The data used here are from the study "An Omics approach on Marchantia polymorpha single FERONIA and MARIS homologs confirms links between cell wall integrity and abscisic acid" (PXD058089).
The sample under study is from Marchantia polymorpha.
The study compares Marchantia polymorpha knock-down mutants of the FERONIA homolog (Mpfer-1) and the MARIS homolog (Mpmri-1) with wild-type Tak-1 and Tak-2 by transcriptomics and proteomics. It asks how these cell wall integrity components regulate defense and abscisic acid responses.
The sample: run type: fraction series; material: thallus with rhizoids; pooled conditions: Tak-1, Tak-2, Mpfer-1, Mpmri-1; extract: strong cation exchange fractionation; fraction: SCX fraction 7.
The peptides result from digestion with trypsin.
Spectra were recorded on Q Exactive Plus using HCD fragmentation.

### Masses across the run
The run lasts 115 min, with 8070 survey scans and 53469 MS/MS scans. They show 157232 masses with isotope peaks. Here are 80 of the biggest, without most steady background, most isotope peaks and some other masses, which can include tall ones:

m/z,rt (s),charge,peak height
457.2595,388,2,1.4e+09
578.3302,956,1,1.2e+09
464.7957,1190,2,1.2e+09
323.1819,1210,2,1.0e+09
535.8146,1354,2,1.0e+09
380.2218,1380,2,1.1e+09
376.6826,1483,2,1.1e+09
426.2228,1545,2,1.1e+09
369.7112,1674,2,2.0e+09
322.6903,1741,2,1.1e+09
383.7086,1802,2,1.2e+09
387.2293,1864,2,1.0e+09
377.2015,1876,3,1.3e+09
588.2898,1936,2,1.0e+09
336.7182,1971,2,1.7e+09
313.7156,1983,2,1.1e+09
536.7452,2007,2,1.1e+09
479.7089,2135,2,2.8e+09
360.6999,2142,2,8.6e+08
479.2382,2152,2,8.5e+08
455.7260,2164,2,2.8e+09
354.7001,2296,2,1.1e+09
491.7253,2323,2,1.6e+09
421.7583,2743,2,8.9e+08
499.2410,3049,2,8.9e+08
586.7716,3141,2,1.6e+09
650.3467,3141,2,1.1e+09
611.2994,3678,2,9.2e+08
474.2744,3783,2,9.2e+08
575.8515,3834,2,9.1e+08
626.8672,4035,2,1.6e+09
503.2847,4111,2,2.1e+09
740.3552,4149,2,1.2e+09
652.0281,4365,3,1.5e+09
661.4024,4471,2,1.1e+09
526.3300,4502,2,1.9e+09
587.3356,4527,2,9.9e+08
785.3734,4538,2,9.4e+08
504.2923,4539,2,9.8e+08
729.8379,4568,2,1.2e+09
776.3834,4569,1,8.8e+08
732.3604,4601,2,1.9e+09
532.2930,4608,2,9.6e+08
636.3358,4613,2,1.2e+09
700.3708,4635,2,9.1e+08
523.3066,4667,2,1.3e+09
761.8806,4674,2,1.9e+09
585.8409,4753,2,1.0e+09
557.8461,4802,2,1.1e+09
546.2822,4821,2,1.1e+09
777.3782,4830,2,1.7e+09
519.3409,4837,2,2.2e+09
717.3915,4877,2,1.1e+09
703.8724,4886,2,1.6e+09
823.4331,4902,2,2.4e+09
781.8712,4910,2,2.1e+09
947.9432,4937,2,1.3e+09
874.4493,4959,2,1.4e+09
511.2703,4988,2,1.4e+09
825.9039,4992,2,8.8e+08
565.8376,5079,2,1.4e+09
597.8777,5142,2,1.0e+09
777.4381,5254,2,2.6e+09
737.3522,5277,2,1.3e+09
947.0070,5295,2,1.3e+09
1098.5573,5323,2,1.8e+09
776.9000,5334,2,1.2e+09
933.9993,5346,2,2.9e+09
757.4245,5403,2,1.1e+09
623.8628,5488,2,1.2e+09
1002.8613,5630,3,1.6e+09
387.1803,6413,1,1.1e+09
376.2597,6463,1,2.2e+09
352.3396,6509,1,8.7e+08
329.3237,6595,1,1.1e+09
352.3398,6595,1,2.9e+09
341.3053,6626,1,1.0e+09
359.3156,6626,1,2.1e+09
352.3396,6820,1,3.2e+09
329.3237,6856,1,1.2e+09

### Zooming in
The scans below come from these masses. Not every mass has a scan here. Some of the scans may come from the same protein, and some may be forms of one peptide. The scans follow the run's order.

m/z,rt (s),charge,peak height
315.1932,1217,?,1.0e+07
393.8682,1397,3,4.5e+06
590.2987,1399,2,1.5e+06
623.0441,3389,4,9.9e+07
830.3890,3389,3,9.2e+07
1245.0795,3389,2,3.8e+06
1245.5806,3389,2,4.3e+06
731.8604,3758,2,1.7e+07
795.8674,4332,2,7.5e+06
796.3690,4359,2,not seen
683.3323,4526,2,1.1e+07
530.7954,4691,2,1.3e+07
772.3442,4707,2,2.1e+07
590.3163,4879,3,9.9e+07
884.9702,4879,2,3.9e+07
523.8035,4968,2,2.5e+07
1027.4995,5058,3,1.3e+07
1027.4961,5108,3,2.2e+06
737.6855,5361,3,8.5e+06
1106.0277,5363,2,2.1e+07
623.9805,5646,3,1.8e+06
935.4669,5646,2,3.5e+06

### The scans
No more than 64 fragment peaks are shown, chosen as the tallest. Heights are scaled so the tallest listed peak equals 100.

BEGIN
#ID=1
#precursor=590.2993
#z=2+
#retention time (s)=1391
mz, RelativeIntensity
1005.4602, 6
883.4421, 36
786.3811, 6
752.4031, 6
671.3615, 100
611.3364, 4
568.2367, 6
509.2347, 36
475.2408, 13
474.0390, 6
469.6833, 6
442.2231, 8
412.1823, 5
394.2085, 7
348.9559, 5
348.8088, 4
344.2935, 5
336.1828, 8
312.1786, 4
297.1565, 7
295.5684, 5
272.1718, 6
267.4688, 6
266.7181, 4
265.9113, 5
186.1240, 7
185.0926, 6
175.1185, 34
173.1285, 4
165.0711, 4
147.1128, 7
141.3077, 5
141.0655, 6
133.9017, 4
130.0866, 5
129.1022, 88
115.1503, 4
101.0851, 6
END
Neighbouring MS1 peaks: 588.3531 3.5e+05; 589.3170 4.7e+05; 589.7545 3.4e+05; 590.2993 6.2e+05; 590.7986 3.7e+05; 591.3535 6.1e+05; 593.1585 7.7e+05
Explained peaks: 141.07 a2; 175.12 y1; 186.12 internal GK; 297.16 b3; 312.18 y2; 336.18 y5++; 394.21 b4; 442.22 y7++; 475.24 y3; 509.23 b5; 671.36 y5; 786.38 y6; 883.44 y7
Candidate peptides:
- (pyro)-QGKPDPVYHR - very high, 99%
Protein: Eukaryotic translation initiation factor 3 subunit B (AXG93_2646s1190, A0A176W7B0)

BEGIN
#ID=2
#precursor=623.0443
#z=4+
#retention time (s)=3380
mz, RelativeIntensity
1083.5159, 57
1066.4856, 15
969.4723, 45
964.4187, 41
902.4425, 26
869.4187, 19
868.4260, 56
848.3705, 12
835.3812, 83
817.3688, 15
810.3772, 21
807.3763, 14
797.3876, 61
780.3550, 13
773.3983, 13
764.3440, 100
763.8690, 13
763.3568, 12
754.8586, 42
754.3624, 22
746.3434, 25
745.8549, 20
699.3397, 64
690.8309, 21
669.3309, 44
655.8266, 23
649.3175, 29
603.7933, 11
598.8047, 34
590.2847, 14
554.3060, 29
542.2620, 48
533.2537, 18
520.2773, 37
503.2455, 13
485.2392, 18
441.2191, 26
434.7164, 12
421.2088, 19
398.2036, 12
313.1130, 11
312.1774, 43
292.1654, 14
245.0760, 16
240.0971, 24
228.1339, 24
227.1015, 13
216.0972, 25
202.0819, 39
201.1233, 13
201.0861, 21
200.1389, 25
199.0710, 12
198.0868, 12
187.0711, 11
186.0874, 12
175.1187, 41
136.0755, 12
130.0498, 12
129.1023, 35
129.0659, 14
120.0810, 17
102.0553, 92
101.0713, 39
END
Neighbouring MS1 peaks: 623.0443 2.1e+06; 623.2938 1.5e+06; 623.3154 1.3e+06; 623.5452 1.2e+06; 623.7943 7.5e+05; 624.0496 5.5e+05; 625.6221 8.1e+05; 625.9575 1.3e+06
Explained peaks: 101.07 immonium Q; 102.06 immonium E; 136.08 immonium Y; 175.12 y1; 187.07 internal DA; 198.09 internal QS-H2O; 200.14 internal NI-CO; 201.09 internal AE; 202.08 internal SN; 216.10 internal QS; 228.13 internal NI; 245.08 internal ED; 292.17 b2; 312.18 y2; 421.21 b3; 434.72 y7++; 441.22 y3; 485.24 y8++; 503.25 b4-NH3; 520.28 b4; 533.25 y9-H2O++; 542.26 y9++; 554.31 y4; 590.28 y10-NH3++; 598.80 y10++; 649.32 b5; 655.83 y11++; 669.33 y5; 690.83 y12-NH3++; 699.34 y12++; 754.36 y13-H2O++; 754.86 y13-NH3++; 764.34 b6; 780.36 y6-NH3; 797.39 y6; 817.37 b7-H2O; 835.38 b7; 868.43 y7; 964.42 b8; 969.47 y8; 1066.49 y9-NH3; 1083.52 y9
Candidate peptides:
- KYEVEDAEQSNINTAQDLEHR - very high, 99%
Protein: Eukaryotic translation initiation factor 3 subunit B (AXG93_2646s1190, A0A176W7B0)

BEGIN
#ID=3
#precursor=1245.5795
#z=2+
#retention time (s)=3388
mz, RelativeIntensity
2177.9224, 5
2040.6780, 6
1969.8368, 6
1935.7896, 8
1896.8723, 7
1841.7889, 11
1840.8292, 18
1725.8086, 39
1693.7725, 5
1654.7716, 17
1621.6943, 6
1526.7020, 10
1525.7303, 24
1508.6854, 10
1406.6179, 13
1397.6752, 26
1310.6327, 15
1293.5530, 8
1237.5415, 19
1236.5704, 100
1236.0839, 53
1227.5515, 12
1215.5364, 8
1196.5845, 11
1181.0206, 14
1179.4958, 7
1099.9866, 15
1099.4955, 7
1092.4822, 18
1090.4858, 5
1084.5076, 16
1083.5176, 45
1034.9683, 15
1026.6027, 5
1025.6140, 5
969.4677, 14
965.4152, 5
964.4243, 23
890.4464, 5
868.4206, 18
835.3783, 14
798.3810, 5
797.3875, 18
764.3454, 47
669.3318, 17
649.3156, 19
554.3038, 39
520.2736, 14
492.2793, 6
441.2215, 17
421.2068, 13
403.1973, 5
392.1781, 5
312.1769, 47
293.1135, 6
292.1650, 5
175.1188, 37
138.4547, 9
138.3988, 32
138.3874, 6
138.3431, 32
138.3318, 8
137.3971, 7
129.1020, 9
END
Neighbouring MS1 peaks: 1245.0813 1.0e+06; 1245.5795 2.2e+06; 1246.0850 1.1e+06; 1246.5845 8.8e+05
Explained peaks: 175.12 y1; 292.17 b2; 293.11 internal YE; 312.18 y2; 392.18 internal YEV; 403.20 b3-H2O; 421.21 b3; 441.22 y3; 492.28 a4; 520.27 b4; 554.30 y4; 649.32 b5; 669.33 y5; 764.35 b6; 797.39 y6; 835.38 b7; 868.42 y7; 964.42 b8; 969.47 y8; 1034.97 y18++; 1083.52 y9; 1090.49 y19-H2O++; 1092.48 b9; 1099.50 y19++; 1179.50 b10; 1181.02 y20++; 1196.58 y10; 1236.08 p-H2O++; 1236.57 p-NH3++; 1293.55 b11; 1310.63 y11; 1397.68 y12; 1406.62 b12; 1508.69 y13-NH3; 1525.73 y13; 1654.77 y14; 1725.81 y15; 1840.83 y16
Candidate peptides:
- KYEVEDAEQSNINTAQDLEHR at M+1 - very high, 99%
Protein: Eukaryotic translation initiation factor 3 subunit B (AXG93_2646s1190, A0A176W7B0)

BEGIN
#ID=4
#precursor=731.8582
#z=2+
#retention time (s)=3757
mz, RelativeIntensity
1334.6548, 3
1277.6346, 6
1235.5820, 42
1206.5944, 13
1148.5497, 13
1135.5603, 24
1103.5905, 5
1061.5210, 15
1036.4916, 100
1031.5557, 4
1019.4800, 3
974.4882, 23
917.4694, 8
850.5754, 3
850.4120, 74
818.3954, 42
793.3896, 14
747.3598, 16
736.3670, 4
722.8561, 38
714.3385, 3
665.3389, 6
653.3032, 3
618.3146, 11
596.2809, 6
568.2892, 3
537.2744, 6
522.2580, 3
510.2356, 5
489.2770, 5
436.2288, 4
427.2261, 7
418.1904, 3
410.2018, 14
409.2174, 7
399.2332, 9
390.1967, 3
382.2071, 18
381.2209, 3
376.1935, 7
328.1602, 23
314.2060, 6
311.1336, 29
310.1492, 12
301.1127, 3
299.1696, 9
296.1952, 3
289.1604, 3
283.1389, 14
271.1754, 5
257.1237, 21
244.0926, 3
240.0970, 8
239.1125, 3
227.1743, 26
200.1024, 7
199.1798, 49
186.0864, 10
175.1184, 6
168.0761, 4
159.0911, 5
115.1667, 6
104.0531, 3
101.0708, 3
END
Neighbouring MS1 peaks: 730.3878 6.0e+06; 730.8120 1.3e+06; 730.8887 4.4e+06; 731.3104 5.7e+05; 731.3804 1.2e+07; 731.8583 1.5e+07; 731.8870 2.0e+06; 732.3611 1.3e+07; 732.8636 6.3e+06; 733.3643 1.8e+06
Explained peaks: 101.07 a1; 159.09 immonium W; 168.08 b2-H2O; 175.12 y1; 186.09 b2; 200.10 internal AQ; 239.11 b3-H2O; 240.10 b3-NH3; 257.12 b3; 289.16 y2; 299.17 internal GAAV; 310.15 b4-H2O; 311.13 b4-NH3; 328.16 b4; 399.23 a5; 409.22 b5-H2O; 410.20 b5-NH3; 427.23 b5; 436.23 y3; 510.24 y9-NH3++; 537.27 y4; 568.29 y10++; 596.28 b6-NH3; 653.30 b7-NH3; 665.34 y5; 722.86 p-H2O++; 736.37 y6; 793.39 y7; 850.41 y8; 1036.49 y9; 1135.56 y10; 1206.59 y11; 1277.63 y12; 1334.65 y13
Candidate peptides:
- QGAAVWGGAQTFNR - high, 90%
Protein: Eukaryotic translation initiation factor 3 subunit B (AXG93_2646s1190, A0A176W7B0)

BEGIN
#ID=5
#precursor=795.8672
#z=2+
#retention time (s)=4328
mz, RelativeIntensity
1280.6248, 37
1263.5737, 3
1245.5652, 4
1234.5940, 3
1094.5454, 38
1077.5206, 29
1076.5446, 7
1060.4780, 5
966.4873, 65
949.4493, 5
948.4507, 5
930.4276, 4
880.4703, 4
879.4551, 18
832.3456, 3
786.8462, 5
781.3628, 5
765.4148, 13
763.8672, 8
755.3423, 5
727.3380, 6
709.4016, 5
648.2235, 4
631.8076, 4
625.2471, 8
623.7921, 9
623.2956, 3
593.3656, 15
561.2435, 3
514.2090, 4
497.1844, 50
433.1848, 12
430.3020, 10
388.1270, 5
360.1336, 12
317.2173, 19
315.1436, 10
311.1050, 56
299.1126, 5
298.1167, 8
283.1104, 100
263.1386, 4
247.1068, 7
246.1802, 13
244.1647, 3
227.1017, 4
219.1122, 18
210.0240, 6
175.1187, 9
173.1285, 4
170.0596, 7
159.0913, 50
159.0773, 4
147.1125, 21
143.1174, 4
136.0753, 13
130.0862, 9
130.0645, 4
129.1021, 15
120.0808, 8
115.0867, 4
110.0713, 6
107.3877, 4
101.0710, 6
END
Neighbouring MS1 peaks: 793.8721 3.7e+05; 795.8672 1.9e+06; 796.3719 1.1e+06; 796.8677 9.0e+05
Explained peaks: 101.07 immonium Q; 129.10 y1-H2O; 130.09 y1-NH3; 136.08 immonium Y; 147.11 y1; 159.09 immonium W; 246.18 y2; 247.11 b2-CH4SO; 283.11 a2; 311.11 b2; 315.14 internal WQ; 317.22 y3; 430.30 y4; 433.18 b3-CH4SO; 497.18 b3; 561.24 b4-CH4SO; 593.37 y5; 625.25 b4; 631.81 y11-H2O++; 763.87 p-CH4SO++; 765.41 y7; 879.46 y8; 966.49 y9; 1076.54 y10-H2O; 1077.52 y10-NH3; 1094.55 y10; 1280.62 y11
Candidate peptides:
- M(ox)YWQSNGDYLAVK - very high, 99%
Protein: Eukaryotic translation initiation factor 3 subunit B (AXG93_2646s1190, A0A176W7B0)

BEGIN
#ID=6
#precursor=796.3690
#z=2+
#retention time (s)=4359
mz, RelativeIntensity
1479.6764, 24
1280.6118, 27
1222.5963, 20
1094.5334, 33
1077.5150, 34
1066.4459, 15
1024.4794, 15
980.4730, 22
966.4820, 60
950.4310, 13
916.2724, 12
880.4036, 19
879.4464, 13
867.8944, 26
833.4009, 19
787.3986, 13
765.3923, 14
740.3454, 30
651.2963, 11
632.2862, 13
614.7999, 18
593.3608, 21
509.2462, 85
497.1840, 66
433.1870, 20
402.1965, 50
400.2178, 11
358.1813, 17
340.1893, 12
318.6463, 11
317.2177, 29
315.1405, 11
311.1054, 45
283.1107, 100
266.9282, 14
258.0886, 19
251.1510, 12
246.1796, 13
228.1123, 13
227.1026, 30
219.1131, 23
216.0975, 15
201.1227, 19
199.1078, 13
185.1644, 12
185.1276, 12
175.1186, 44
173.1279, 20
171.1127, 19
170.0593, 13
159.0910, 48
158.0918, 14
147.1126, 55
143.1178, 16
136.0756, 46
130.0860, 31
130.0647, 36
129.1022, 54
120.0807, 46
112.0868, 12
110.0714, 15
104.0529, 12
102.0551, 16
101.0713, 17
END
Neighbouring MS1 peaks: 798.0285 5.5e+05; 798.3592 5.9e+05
Explained peaks: 101.07 immonium Q; 104.05 immonium M; 129.10 y1-H2O; 130.09 y1-NH3; 136.08 immonium Y; 147.11 y1; 159.09 immonium W; 246.18 y2; 283.11 a2; 311.11 b2; 317.22 y3; 433.19 b3-CH4SO; 497.18 b3; 593.36 y5; 879.45 y8; 966.48 y9; 1077.52 y10-NH3; 1094.53 y10; 1280.61 y11
Candidate peptides:
- M(ox)YWQSNGDYLAVK at M+1 - very high, 99%
Protein: Eukaryotic translation initiation factor 3 subunit B (AXG93_2646s1190, A0A176W7B0)

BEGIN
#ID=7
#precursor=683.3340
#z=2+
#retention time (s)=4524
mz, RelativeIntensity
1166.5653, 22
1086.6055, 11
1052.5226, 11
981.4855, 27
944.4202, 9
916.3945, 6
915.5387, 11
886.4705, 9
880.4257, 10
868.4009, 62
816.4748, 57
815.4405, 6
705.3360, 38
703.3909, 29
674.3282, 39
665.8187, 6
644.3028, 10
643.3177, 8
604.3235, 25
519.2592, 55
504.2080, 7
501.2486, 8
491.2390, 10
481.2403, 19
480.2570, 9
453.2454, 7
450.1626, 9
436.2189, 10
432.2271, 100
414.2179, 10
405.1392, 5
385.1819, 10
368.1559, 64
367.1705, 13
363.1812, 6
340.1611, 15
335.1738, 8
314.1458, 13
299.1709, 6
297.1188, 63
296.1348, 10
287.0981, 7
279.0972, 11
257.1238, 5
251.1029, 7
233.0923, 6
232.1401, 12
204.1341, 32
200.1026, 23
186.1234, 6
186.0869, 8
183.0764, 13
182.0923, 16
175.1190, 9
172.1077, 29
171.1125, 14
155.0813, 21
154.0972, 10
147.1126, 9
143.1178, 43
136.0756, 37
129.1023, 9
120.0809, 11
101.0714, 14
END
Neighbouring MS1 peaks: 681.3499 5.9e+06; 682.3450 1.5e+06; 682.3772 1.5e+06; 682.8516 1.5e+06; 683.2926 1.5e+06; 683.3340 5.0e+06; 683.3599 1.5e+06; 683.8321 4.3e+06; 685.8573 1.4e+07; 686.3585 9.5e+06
Explained peaks: 101.07 a1; 129.10 y1-H2O; 136.08 immonium Y; 147.11 y1; 172.11 a2; 182.09 b2-H2O; 183.08 b2-NH3; 186.09 internal AN; 186.12 y2-H2O; 200.10 b2; 204.13 y2; 257.12 internal ANA; 296.13 b3-H2O; 297.12 b3-NH3; 299.17 internal NAL; 314.15 b3; 335.17 y3; 367.17 b4-H2O; 368.16 b4-NH3; 385.18 b4; 414.22 y4-H2O; 432.23 y4; 480.26 b5-H2O; 481.24 b5-NH3; 501.25 y5-H2O; 519.26 y5; 643.32 b6-H2O; 644.30 b6-NH3; 674.33 p-H2O++; 705.34 y6; 868.40 y7; 981.49 y8; 1052.52 y9; 1166.57 y10
Candidate peptides:
- QANALYWSPMGK - very high, 99%
Protein: Eukaryotic translation initiation factor 3 subunit B (AXG93_2646s1190, A0A176W7B0)

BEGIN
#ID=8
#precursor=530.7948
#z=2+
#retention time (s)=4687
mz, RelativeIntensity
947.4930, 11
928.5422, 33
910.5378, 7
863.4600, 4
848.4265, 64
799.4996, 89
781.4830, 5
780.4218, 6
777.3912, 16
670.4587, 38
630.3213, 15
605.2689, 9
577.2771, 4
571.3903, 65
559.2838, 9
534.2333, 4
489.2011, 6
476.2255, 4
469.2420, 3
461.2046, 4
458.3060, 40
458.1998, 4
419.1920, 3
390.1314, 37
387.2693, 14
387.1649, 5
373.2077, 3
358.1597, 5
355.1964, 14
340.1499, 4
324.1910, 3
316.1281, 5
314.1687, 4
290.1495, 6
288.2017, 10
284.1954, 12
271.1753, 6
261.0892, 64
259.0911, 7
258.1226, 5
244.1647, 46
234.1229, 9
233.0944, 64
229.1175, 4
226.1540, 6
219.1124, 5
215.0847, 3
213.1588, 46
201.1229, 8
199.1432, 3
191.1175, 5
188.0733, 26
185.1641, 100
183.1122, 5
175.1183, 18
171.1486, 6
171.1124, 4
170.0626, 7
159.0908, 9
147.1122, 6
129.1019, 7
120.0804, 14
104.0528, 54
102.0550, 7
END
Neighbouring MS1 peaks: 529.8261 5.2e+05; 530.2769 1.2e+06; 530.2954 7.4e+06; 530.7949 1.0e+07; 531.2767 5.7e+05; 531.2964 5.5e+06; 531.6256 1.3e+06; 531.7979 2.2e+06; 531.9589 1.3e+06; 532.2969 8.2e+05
Explained peaks: 102.06 immonium E; 120.08 immonium F; 129.10 y1-H2O; 147.11 y1; 159.09 immonium W; 185.16 a2; 213.16 b2; 226.15 y2-H2O; 244.16 y2; 284.20 b3; 290.15 internal AFA; 355.20 y3-H2O; 373.21 y3; 387.16 internal AWE; 476.23 internal AFAW; 534.23 internal FAWE; 559.28 y4; 630.32 y5; 777.39 y6; 848.43 y7; 947.49 y8
Candidate peptides:
- IVAFAWEPK - very high, 99%
Protein: Eukaryotic translation initiation factor 3 subunit B (AXG93_2646s1190, A0A176W7B0)

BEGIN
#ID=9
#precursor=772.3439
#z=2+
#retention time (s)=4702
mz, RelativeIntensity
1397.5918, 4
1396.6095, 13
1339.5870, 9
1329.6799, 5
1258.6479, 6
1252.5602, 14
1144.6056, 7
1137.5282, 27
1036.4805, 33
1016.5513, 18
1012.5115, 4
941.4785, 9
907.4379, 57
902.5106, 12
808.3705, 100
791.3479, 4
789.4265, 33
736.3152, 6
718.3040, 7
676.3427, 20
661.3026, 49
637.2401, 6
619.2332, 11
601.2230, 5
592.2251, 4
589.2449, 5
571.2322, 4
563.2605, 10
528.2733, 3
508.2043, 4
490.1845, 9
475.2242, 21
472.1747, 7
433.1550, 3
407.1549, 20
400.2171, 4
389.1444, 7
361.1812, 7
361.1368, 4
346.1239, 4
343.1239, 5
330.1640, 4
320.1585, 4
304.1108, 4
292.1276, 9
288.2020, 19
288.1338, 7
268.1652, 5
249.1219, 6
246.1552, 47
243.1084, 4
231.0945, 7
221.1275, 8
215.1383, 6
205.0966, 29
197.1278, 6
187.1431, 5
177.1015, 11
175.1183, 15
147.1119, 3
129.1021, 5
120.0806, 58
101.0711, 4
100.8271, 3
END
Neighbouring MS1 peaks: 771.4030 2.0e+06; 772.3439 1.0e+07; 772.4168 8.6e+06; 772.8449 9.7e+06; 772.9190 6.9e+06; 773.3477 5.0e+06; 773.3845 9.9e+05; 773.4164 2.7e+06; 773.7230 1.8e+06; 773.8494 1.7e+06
Explained peaks: 120.08 immonium F; 175.12 y1; 177.10 a2; 205.10 b2; 231.09 internal TE; 246.16 y2; 292.13 b3; 304.11 internal SDT; 330.16 internal TEV; 346.12 internal DTE; 361.14 internal GSDT; 361.18 y3; 389.14 b4-H2O; 407.15 b4; 433.16 internal SDTE; 475.22 y4; 508.20 b5; 619.23 b6-H2O; 637.24 b6; 661.30 y5; 718.30 b7-H2O; 736.32 b7; 791.35 y6-NH3; 808.37 y6; 907.44 y7; 1036.48 y8; 1137.53 y9; 1252.56 y10; 1339.59 y11; 1396.61 y12
Candidate peptides:
- FGSDTEVFWNDAR - very high, 99%
Protein: Eukaryotic translation initiation factor 3 subunit B (AXG93_2646s1190, A0A176W7B0)
Looks chimeric with: LTANQNIILC(cam)DIR [z=2] - 215.14 b2; 288.20 y2; 400.22 b4; 528.27 b5; 563.26 y4; 676.34 y5; 789.43 y6; 902.51 y7; 1016.55 y8; 1144.61 y9; 1258.65 y10

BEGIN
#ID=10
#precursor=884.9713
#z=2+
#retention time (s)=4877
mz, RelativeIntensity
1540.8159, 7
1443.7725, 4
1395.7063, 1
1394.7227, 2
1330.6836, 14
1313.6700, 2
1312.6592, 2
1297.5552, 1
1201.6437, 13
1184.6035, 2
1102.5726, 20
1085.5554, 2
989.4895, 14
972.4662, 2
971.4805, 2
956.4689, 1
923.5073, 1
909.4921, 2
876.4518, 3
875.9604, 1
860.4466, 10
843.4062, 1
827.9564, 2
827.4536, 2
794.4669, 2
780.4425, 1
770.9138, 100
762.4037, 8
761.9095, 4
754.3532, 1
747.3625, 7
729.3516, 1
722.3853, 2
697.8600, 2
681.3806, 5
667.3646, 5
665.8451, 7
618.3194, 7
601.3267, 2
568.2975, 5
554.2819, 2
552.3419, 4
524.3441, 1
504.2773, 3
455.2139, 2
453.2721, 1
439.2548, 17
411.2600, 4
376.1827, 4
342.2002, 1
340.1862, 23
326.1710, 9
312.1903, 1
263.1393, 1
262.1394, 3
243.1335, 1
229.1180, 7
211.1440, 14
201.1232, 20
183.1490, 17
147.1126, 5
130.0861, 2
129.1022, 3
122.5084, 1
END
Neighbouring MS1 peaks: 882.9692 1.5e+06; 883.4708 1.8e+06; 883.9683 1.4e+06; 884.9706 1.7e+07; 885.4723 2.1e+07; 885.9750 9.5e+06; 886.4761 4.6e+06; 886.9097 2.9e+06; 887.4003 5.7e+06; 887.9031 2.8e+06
Explained peaks: 129.10 y1-H2O; 130.09 y1-NH3; 147.11 y1; 183.15 internal IP-CO; 201.12 a2; 211.14 internal IP; 229.12 b2; 243.13 internal IE; 262.14 y2; 326.17 b3; 340.19 internal PIE; 342.20 internal IEV; 376.18 y3; 411.26 a4; 439.25 b4; 453.27 internal IPIE; 504.28 y4; 552.34 internal PIEVL; 568.30 b5; 601.33 y10++; 618.32 y5; 665.85 y11++; 667.36 b6; 681.38 internal PIEVLE; 722.39 y12++; 729.35 y6-H2O; 747.36 y6; 761.91 y13-H2O++; 762.40 y13-NH3++; 770.91 y13++; 780.44 b7; 827.45 y14++; 827.96 y14++ isotope; 860.45 y7; 875.96 p-H2O++; 876.45 p-NH3++; 909.49 b8; 971.48 y8-H2O; 972.47 y8-NH3; 989.49 y8; 1085.56 y9-NH3; 1102.57 y9; 1201.64 y10; 1330.68 y11; 1443.77 y12; 1540.82 y13
Candidate peptides:
- DIPIEVLELENKNDK - very high, 99%
Protein: Eukaryotic translation initiation factor 3 subunit B (AXG93_2646s1190, A0A176W7B0)

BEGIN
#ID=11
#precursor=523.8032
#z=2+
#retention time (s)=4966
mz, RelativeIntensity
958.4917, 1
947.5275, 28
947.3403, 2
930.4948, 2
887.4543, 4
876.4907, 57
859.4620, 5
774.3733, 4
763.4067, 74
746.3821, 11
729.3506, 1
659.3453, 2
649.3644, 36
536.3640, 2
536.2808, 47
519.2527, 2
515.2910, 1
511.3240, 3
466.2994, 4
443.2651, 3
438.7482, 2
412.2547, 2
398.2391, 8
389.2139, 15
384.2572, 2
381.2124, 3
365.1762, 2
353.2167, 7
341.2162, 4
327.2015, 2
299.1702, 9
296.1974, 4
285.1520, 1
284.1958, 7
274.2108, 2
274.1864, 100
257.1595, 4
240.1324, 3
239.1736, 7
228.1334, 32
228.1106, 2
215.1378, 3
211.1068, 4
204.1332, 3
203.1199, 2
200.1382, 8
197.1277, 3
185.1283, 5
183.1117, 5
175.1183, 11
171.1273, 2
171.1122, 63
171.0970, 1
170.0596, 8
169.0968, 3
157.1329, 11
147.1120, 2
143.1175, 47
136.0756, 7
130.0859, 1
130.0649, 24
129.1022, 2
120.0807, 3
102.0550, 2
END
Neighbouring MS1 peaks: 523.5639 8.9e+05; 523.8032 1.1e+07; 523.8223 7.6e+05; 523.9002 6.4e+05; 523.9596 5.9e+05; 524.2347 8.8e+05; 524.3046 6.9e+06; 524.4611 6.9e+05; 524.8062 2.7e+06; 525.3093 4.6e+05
Explained peaks: 120.08 immonium F; 143.12 a2; 157.13 internal AL-CO; 171.11 b2; 175.12 y1; 185.13 internal AL; 200.14 internal LN-CO; 228.13 internal LN; 257.16 y2-NH3; 274.19 y2; 284.20 b3; 299.17 internal ALN; 341.22 internal LNI; 381.21 b4-NH3; 389.21 y3; 398.24 b4; 412.25 internal ALNI; 438.75 y7++; 511.32 b5; 515.29 p-NH3++; 519.25 y4-NH3; 536.28 y4; 649.36 y5; 746.38 y6-NH3; 763.41 y6; 859.46 y7-NH3; 876.49 y7; 930.49 y8-NH3; 947.53 y8
Candidate peptides:
- VALNIFDVR - very high, 99%
Protein: Eukaryotic translation initiation factor 3 subunit B (AXG93_2646s1190, A0A176W7B0)

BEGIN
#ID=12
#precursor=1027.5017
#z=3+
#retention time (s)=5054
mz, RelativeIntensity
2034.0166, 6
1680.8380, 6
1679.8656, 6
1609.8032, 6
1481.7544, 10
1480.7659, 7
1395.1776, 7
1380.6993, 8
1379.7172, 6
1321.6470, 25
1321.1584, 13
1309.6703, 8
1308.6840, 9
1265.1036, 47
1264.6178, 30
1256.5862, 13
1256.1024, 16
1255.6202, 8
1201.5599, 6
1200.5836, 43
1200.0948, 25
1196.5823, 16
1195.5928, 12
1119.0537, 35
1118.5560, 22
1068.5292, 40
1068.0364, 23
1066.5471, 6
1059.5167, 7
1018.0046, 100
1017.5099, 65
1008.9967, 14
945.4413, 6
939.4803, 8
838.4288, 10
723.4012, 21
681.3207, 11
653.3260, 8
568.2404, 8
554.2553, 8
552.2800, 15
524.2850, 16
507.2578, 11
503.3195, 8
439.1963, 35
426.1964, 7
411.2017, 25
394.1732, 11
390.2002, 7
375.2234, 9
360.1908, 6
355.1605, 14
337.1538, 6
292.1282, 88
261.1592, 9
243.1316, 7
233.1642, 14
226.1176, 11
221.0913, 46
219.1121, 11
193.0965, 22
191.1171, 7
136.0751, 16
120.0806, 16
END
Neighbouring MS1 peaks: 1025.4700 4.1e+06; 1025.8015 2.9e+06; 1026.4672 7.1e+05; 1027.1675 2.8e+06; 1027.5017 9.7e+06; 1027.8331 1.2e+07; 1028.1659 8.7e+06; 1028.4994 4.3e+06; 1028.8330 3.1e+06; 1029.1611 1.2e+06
Explained peaks: 120.08 immonium F; 136.08 immonium Y; 191.12 internal AF-CO; 193.10 a2; 219.11 internal AF; 221.09 b2; 226.12 internal PQ; 233.16 internal FI-CO; 243.13 internal IE; 261.16 internal FI; 292.13 b3; 355.16 internal PQE; 375.22 y3; 390.20 internal FIE; 411.20 y7-NH3++; 426.20 internal PQEA; 439.20 b4; 503.32 y4; 524.29 a5; 552.28 b5; 554.26 internal PQEAQ; 653.33 a6; 681.32 b6; 723.40 y6; 838.43 y7; 939.48 y8; 945.44 b8; 1009.00 y18-H2O++; 1018.00 y18++; 1059.52 y19-H2O++; 1068.53 y19++; 1119.05 y20++; 1196.58 y10; 1200.58 y21++; 1256.10 y22-H2O++; 1256.59 y22-NH3++; 1265.10 y22++; 1309.67 y11; 1321.65 y23++; 1380.70 y12; 1395.18 y24++; 1481.75 y13; 1609.80 y14; 1680.84 y15
Candidate peptides:
- GYAFIEYTTPQEAQTAIEQTN(deam)GYKLDK - high, 85%
- anything else - very low, 15%
Protein: Eukaryotic translation initiation factor 3 subunit B (AXG93_2646s1190, A0A176W7B0)

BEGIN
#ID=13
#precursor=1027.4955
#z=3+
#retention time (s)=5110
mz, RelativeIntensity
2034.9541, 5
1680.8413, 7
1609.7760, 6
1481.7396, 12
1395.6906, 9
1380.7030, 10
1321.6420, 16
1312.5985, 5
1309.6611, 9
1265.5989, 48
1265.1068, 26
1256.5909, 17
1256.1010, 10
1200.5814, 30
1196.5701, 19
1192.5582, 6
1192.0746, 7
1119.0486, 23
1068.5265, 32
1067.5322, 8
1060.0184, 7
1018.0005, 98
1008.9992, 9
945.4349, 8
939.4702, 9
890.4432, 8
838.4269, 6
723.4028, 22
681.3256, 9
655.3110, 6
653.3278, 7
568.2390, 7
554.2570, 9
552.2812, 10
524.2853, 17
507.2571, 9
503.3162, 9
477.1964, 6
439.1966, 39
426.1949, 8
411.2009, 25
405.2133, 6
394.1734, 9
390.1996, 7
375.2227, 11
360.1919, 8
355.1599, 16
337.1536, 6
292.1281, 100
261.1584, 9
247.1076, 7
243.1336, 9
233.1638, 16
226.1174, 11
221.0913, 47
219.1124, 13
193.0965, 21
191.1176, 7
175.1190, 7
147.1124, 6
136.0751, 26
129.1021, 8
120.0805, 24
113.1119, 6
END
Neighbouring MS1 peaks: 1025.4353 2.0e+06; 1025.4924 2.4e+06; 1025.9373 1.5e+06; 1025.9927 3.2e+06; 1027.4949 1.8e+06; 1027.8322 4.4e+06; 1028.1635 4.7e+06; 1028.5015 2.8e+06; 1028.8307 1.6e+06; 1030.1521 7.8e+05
Same precursor as scan 12. Shared peaks include scan 12's y13, y15, y18++, y19++, y20++, y21++, y22++ and y23++.
Explained peaks: 120.08 immonium F; 129.10 y1-H2O; 136.08 immonium Y; 147.11 y1; 191.12 internal AF-CO; 193.10 a2; 219.11 internal AF; 221.09 b2; 226.12 internal PQ; 233.16 internal FI-CO; 243.13 internal IE; 261.16 internal FI; 292.13 b3; 355.16 internal PQE; 375.22 y3; 390.20 internal FIE; 411.20 y7-NH3++; 426.19 internal PQEA; 439.20 b4; 503.32 y4; 524.29 a5; 552.28 b5; 554.26 internal PQEAQ; 653.33 a6; 681.33 b6; 723.40 y6; 838.43 y7; 939.47 y8; 945.43 b8; 1009.00 y18-H2O++; 1018.00 y18++; 1060.02 y19-NH3++; 1067.53 y9; 1068.53 y19++; 1119.05 y20++; 1192.07 y21-NH3++; 1196.57 y10; 1200.58 y21++; 1256.10 y22-H2O++; 1256.59 y22-NH3++; 1265.11 y22++; 1265.60 y22++ isotope; 1309.66 y11; 1321.64 y23++; 1380.70 y12; 1481.74 y13; 1680.84 y15
Candidate peptides:
- GYAFIEYTTPQEAQTAIEQTN(deam)GYKLDK - very high, 99%
Protein: Eukaryotic translation initiation factor 3 subunit B (AXG93_2646s1190, A0A176W7B0)

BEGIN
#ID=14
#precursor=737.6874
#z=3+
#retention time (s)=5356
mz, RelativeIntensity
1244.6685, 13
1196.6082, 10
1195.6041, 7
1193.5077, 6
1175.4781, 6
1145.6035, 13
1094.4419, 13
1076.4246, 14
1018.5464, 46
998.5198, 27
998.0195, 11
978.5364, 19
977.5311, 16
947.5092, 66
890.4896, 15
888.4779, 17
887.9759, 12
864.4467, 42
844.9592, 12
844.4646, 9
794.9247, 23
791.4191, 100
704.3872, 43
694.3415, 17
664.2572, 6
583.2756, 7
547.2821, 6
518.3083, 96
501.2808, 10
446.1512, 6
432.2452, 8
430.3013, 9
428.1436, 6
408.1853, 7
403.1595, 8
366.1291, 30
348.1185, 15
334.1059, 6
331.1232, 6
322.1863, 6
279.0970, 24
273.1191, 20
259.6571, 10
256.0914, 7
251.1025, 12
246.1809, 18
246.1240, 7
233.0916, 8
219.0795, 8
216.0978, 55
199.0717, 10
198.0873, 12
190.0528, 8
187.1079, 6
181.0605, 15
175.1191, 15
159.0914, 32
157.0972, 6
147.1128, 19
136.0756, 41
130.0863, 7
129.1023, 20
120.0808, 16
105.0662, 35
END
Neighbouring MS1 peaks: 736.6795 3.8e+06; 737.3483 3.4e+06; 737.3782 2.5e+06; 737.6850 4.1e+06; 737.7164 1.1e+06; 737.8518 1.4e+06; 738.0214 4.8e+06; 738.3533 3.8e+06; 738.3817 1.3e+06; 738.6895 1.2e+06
Explained peaks: 120.08 immonium F; 129.10 internal GV-CO; 157.10 internal GV; 159.09 immonium W; 175.12 y1; 187.11 internal VS; 198.09 b3-H2O; 216.10 b3; 259.66 y4++; 322.19 y2; 331.12 b4; 428.14 b5-H2O; 446.15 b5; 501.28 y4-NH3; 518.31 y4; 664.26 b7; 704.39 y5; 791.42 y6; 890.49 y7; 947.51 y8; 1018.55 y9; 1076.42 b13-H2O; 1094.44 b13; 1193.51 b14
Candidate peptides:
- GSADDFATGGTGGVAGVSWPVFR - very high, 99%
Protein: Eukaryotic translation initiation factor 3 subunit B (AXG93_2646s1190, A0A176W7B0)
Looks chimeric with: SQGYSVGSSLVEDDKLDLAVK [z=3] - 147.11 y1; 246.18 y2; 273.12 b3; 430.30 y4; 1145.60 y10; 1244.67 y11

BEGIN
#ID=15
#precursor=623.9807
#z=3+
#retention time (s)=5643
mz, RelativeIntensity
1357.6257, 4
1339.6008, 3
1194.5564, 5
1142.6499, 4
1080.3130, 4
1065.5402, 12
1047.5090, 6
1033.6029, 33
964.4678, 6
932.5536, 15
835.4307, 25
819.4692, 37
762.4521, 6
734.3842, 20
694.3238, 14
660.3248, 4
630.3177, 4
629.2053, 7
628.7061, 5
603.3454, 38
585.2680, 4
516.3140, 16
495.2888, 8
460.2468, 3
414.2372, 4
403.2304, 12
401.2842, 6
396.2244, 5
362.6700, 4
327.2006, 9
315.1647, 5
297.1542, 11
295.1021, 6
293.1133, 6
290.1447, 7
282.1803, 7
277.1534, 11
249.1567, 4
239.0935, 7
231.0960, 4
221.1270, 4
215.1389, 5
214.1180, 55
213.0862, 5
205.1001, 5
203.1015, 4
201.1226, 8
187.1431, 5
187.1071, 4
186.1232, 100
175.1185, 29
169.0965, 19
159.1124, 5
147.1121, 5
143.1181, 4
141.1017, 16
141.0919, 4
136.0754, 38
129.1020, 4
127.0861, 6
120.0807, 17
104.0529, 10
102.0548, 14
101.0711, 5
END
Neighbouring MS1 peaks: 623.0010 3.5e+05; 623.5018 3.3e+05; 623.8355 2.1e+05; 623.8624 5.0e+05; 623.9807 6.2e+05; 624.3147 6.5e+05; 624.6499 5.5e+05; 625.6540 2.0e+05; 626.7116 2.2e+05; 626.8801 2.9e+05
Explained peaks: 102.05 immonium E; 104.05 immonium M; 136.08 immonium Y; 159.11 internal SV-CO; 169.10 internal SV-H2O; 175.12 y1; 186.12 a2; 187.11 internal SV; 201.12 internal IS; 203.10 internal ET-CO; 213.09 internal ET-H2O; 214.12 b2; 231.10 internal ET; 290.14 y2; 293.11 internal YE; 327.20 b3; 396.22 b4-H2O; 403.23 y3; 414.24 b4; 495.29 b5-H2O; 516.31 y4; 603.35 y5; 734.38 y6; 835.43 y7; 964.47 y8; 1047.51 y9-H2O; 1194.56 y10; 1339.60 y11-H2O; 1357.63 y11
Candidate peptides:
- NVISVYETETMSLLDR - very high, 99%
Protein: Eukaryotic translation initiation factor 3 subunit B (AXG93_2646s1190, A0A176W7B0)

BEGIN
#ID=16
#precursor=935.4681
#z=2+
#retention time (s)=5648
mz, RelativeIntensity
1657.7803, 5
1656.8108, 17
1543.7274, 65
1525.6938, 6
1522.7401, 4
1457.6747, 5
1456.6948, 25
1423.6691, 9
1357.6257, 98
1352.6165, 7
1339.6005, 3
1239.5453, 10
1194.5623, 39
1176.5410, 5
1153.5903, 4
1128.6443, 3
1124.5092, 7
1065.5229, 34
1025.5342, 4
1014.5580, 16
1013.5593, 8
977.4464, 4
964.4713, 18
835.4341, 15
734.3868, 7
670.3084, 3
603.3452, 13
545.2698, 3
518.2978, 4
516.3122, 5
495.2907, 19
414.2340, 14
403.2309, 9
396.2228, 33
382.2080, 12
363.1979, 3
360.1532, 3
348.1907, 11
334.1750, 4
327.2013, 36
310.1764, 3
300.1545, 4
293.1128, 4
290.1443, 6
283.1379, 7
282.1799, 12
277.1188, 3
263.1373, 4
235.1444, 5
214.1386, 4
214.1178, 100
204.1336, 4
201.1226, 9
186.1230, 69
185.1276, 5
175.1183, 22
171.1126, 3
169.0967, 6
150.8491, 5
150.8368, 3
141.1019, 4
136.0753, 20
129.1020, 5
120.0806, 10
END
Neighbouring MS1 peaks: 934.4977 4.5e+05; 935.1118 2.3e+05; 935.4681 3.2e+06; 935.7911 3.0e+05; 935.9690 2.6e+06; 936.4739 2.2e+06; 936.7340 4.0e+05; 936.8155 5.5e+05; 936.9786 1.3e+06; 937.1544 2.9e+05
The same neutral mass as scan 15, in a different charge state and at about the same time. The peaks in common include scan 15's y3, y4, y5, y6, y7, y8, y10 and y11.
Explained peaks: 136.08 immonium Y; 175.12 y1; 186.12 a2; 201.12 internal IS; 214.12 b2; 235.14 internal VY-CO; 263.14 internal VY; 290.14 y2; 293.11 internal YE; 310.18 b3-NH3; 327.20 b3; 396.22 b4-H2O; 403.23 y3; 414.23 b4; 495.29 b5-H2O; 516.31 y4; 603.35 y5; 670.31 y11-H2O++; 734.39 y6; 835.43 y7; 964.47 y8; 1065.52 y9; 1194.56 y10; 1357.63 y11; 1456.69 y12; 1543.73 y13; 1656.81 y14
Candidate peptides:
- NVISVYETETMSLLDR - very high, 99%
Protein: Eukaryotic translation initiation factor 3 subunit B (AXG93_2646s1190, A0A176W7B0)

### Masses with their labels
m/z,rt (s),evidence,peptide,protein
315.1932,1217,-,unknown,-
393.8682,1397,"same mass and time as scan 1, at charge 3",(pyro)-QGKPDPVYHR,Eukaryotic translation initiation factor 3 subunit B (A0A176W7B0)
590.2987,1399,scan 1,(pyro)-QGKPDPVYHR,Eukaryotic translation initiation factor 3 subunit B (A0A176W7B0)
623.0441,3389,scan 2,KYEVEDAEQSNINTAQDLEHR,Eukaryotic translation initiation factor 3 subunit B (A0A176W7B0)
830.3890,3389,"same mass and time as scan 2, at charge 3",KYEVEDAEQSNINTAQDLEHR,Eukaryotic translation initiation factor 3 subunit B (A0A176W7B0)
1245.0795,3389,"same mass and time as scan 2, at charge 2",KYEVEDAEQSNINTAQDLEHR,Eukaryotic translation initiation factor 3 subunit B (A0A176W7B0)
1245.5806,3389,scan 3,KYEVEDAEQSNINTAQDLEHR at M+1,Eukaryotic translation initiation factor 3 subunit B (A0A176W7B0)
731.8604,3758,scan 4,QGAAVWGGAQTFNR,Eukaryotic translation initiation factor 3 subunit B (A0A176W7B0)
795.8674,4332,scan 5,M(ox)YWQSNGDYLAVK,Eukaryotic translation initiation factor 3 subunit B (A0A176W7B0)
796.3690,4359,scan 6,M(ox)YWQSNGDYLAVK at M+1,Eukaryotic translation initiation factor 3 subunit B (A0A176W7B0)
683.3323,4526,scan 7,QANALYWSPMGK,Eukaryotic translation initiation factor 3 subunit B (A0A176W7B0)
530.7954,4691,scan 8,IVAFAWEPK,Eukaryotic translation initiation factor 3 subunit B (A0A176W7B0)
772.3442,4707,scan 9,FGSDTEVFWNDAR,Eukaryotic translation initiation factor 3 subunit B (A0A176W7B0)
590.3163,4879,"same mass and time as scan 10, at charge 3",DIPIEVLELENKNDK,Eukaryotic translation initiation factor 3 subunit B (A0A176W7B0)
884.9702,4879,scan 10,DIPIEVLELENKNDK,Eukaryotic translation initiation factor 3 subunit B (A0A176W7B0)
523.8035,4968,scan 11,VALNIFDVR,Eukaryotic translation initiation factor 3 subunit B (A0A176W7B0)
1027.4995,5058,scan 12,GYAFIEYTTPQEAQTAIEQTN(deam)GYKLDK,Eukaryotic translation initiation factor 3 subunit B (A0A176W7B0)
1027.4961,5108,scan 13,GYAFIEYTTPQEAQTAIEQTN(deam)GYKLDK,Eukaryotic translation initiation factor 3 subunit B (A0A176W7B0)
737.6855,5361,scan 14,GSADDFATGGTGGVAGVSWPVFR,Eukaryotic translation initiation factor 3 subunit B (A0A176W7B0)
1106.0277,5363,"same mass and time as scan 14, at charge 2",GSADDFATGGTGGVAGVSWPVFR,Eukaryotic translation initiation factor 3 subunit B (A0A176W7B0)
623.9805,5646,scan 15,NVISVYETETMSLLDR,Eukaryotic translation initiation factor 3 subunit B (A0A176W7B0)
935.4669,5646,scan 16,NVISVYETETMSLLDR,Eukaryotic translation initiation factor 3 subunit B (A0A176W7B0)

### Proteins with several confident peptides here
- Scans 1, 2, 3, 4, 5, 6, 7, 8, 9, 10, 11, 12, 13, 14, 15 and 16: 12 peptides of Eukaryotic translation initiation factor 3 subunit B (AXG93_2646s1190, A0A176W7B0). These scans cover residues 120-146, 199-221, 244-257, 295-303, 313-335, 361-376, 436-448, 472-495, 535-546 and 654-674 of its 740 residues.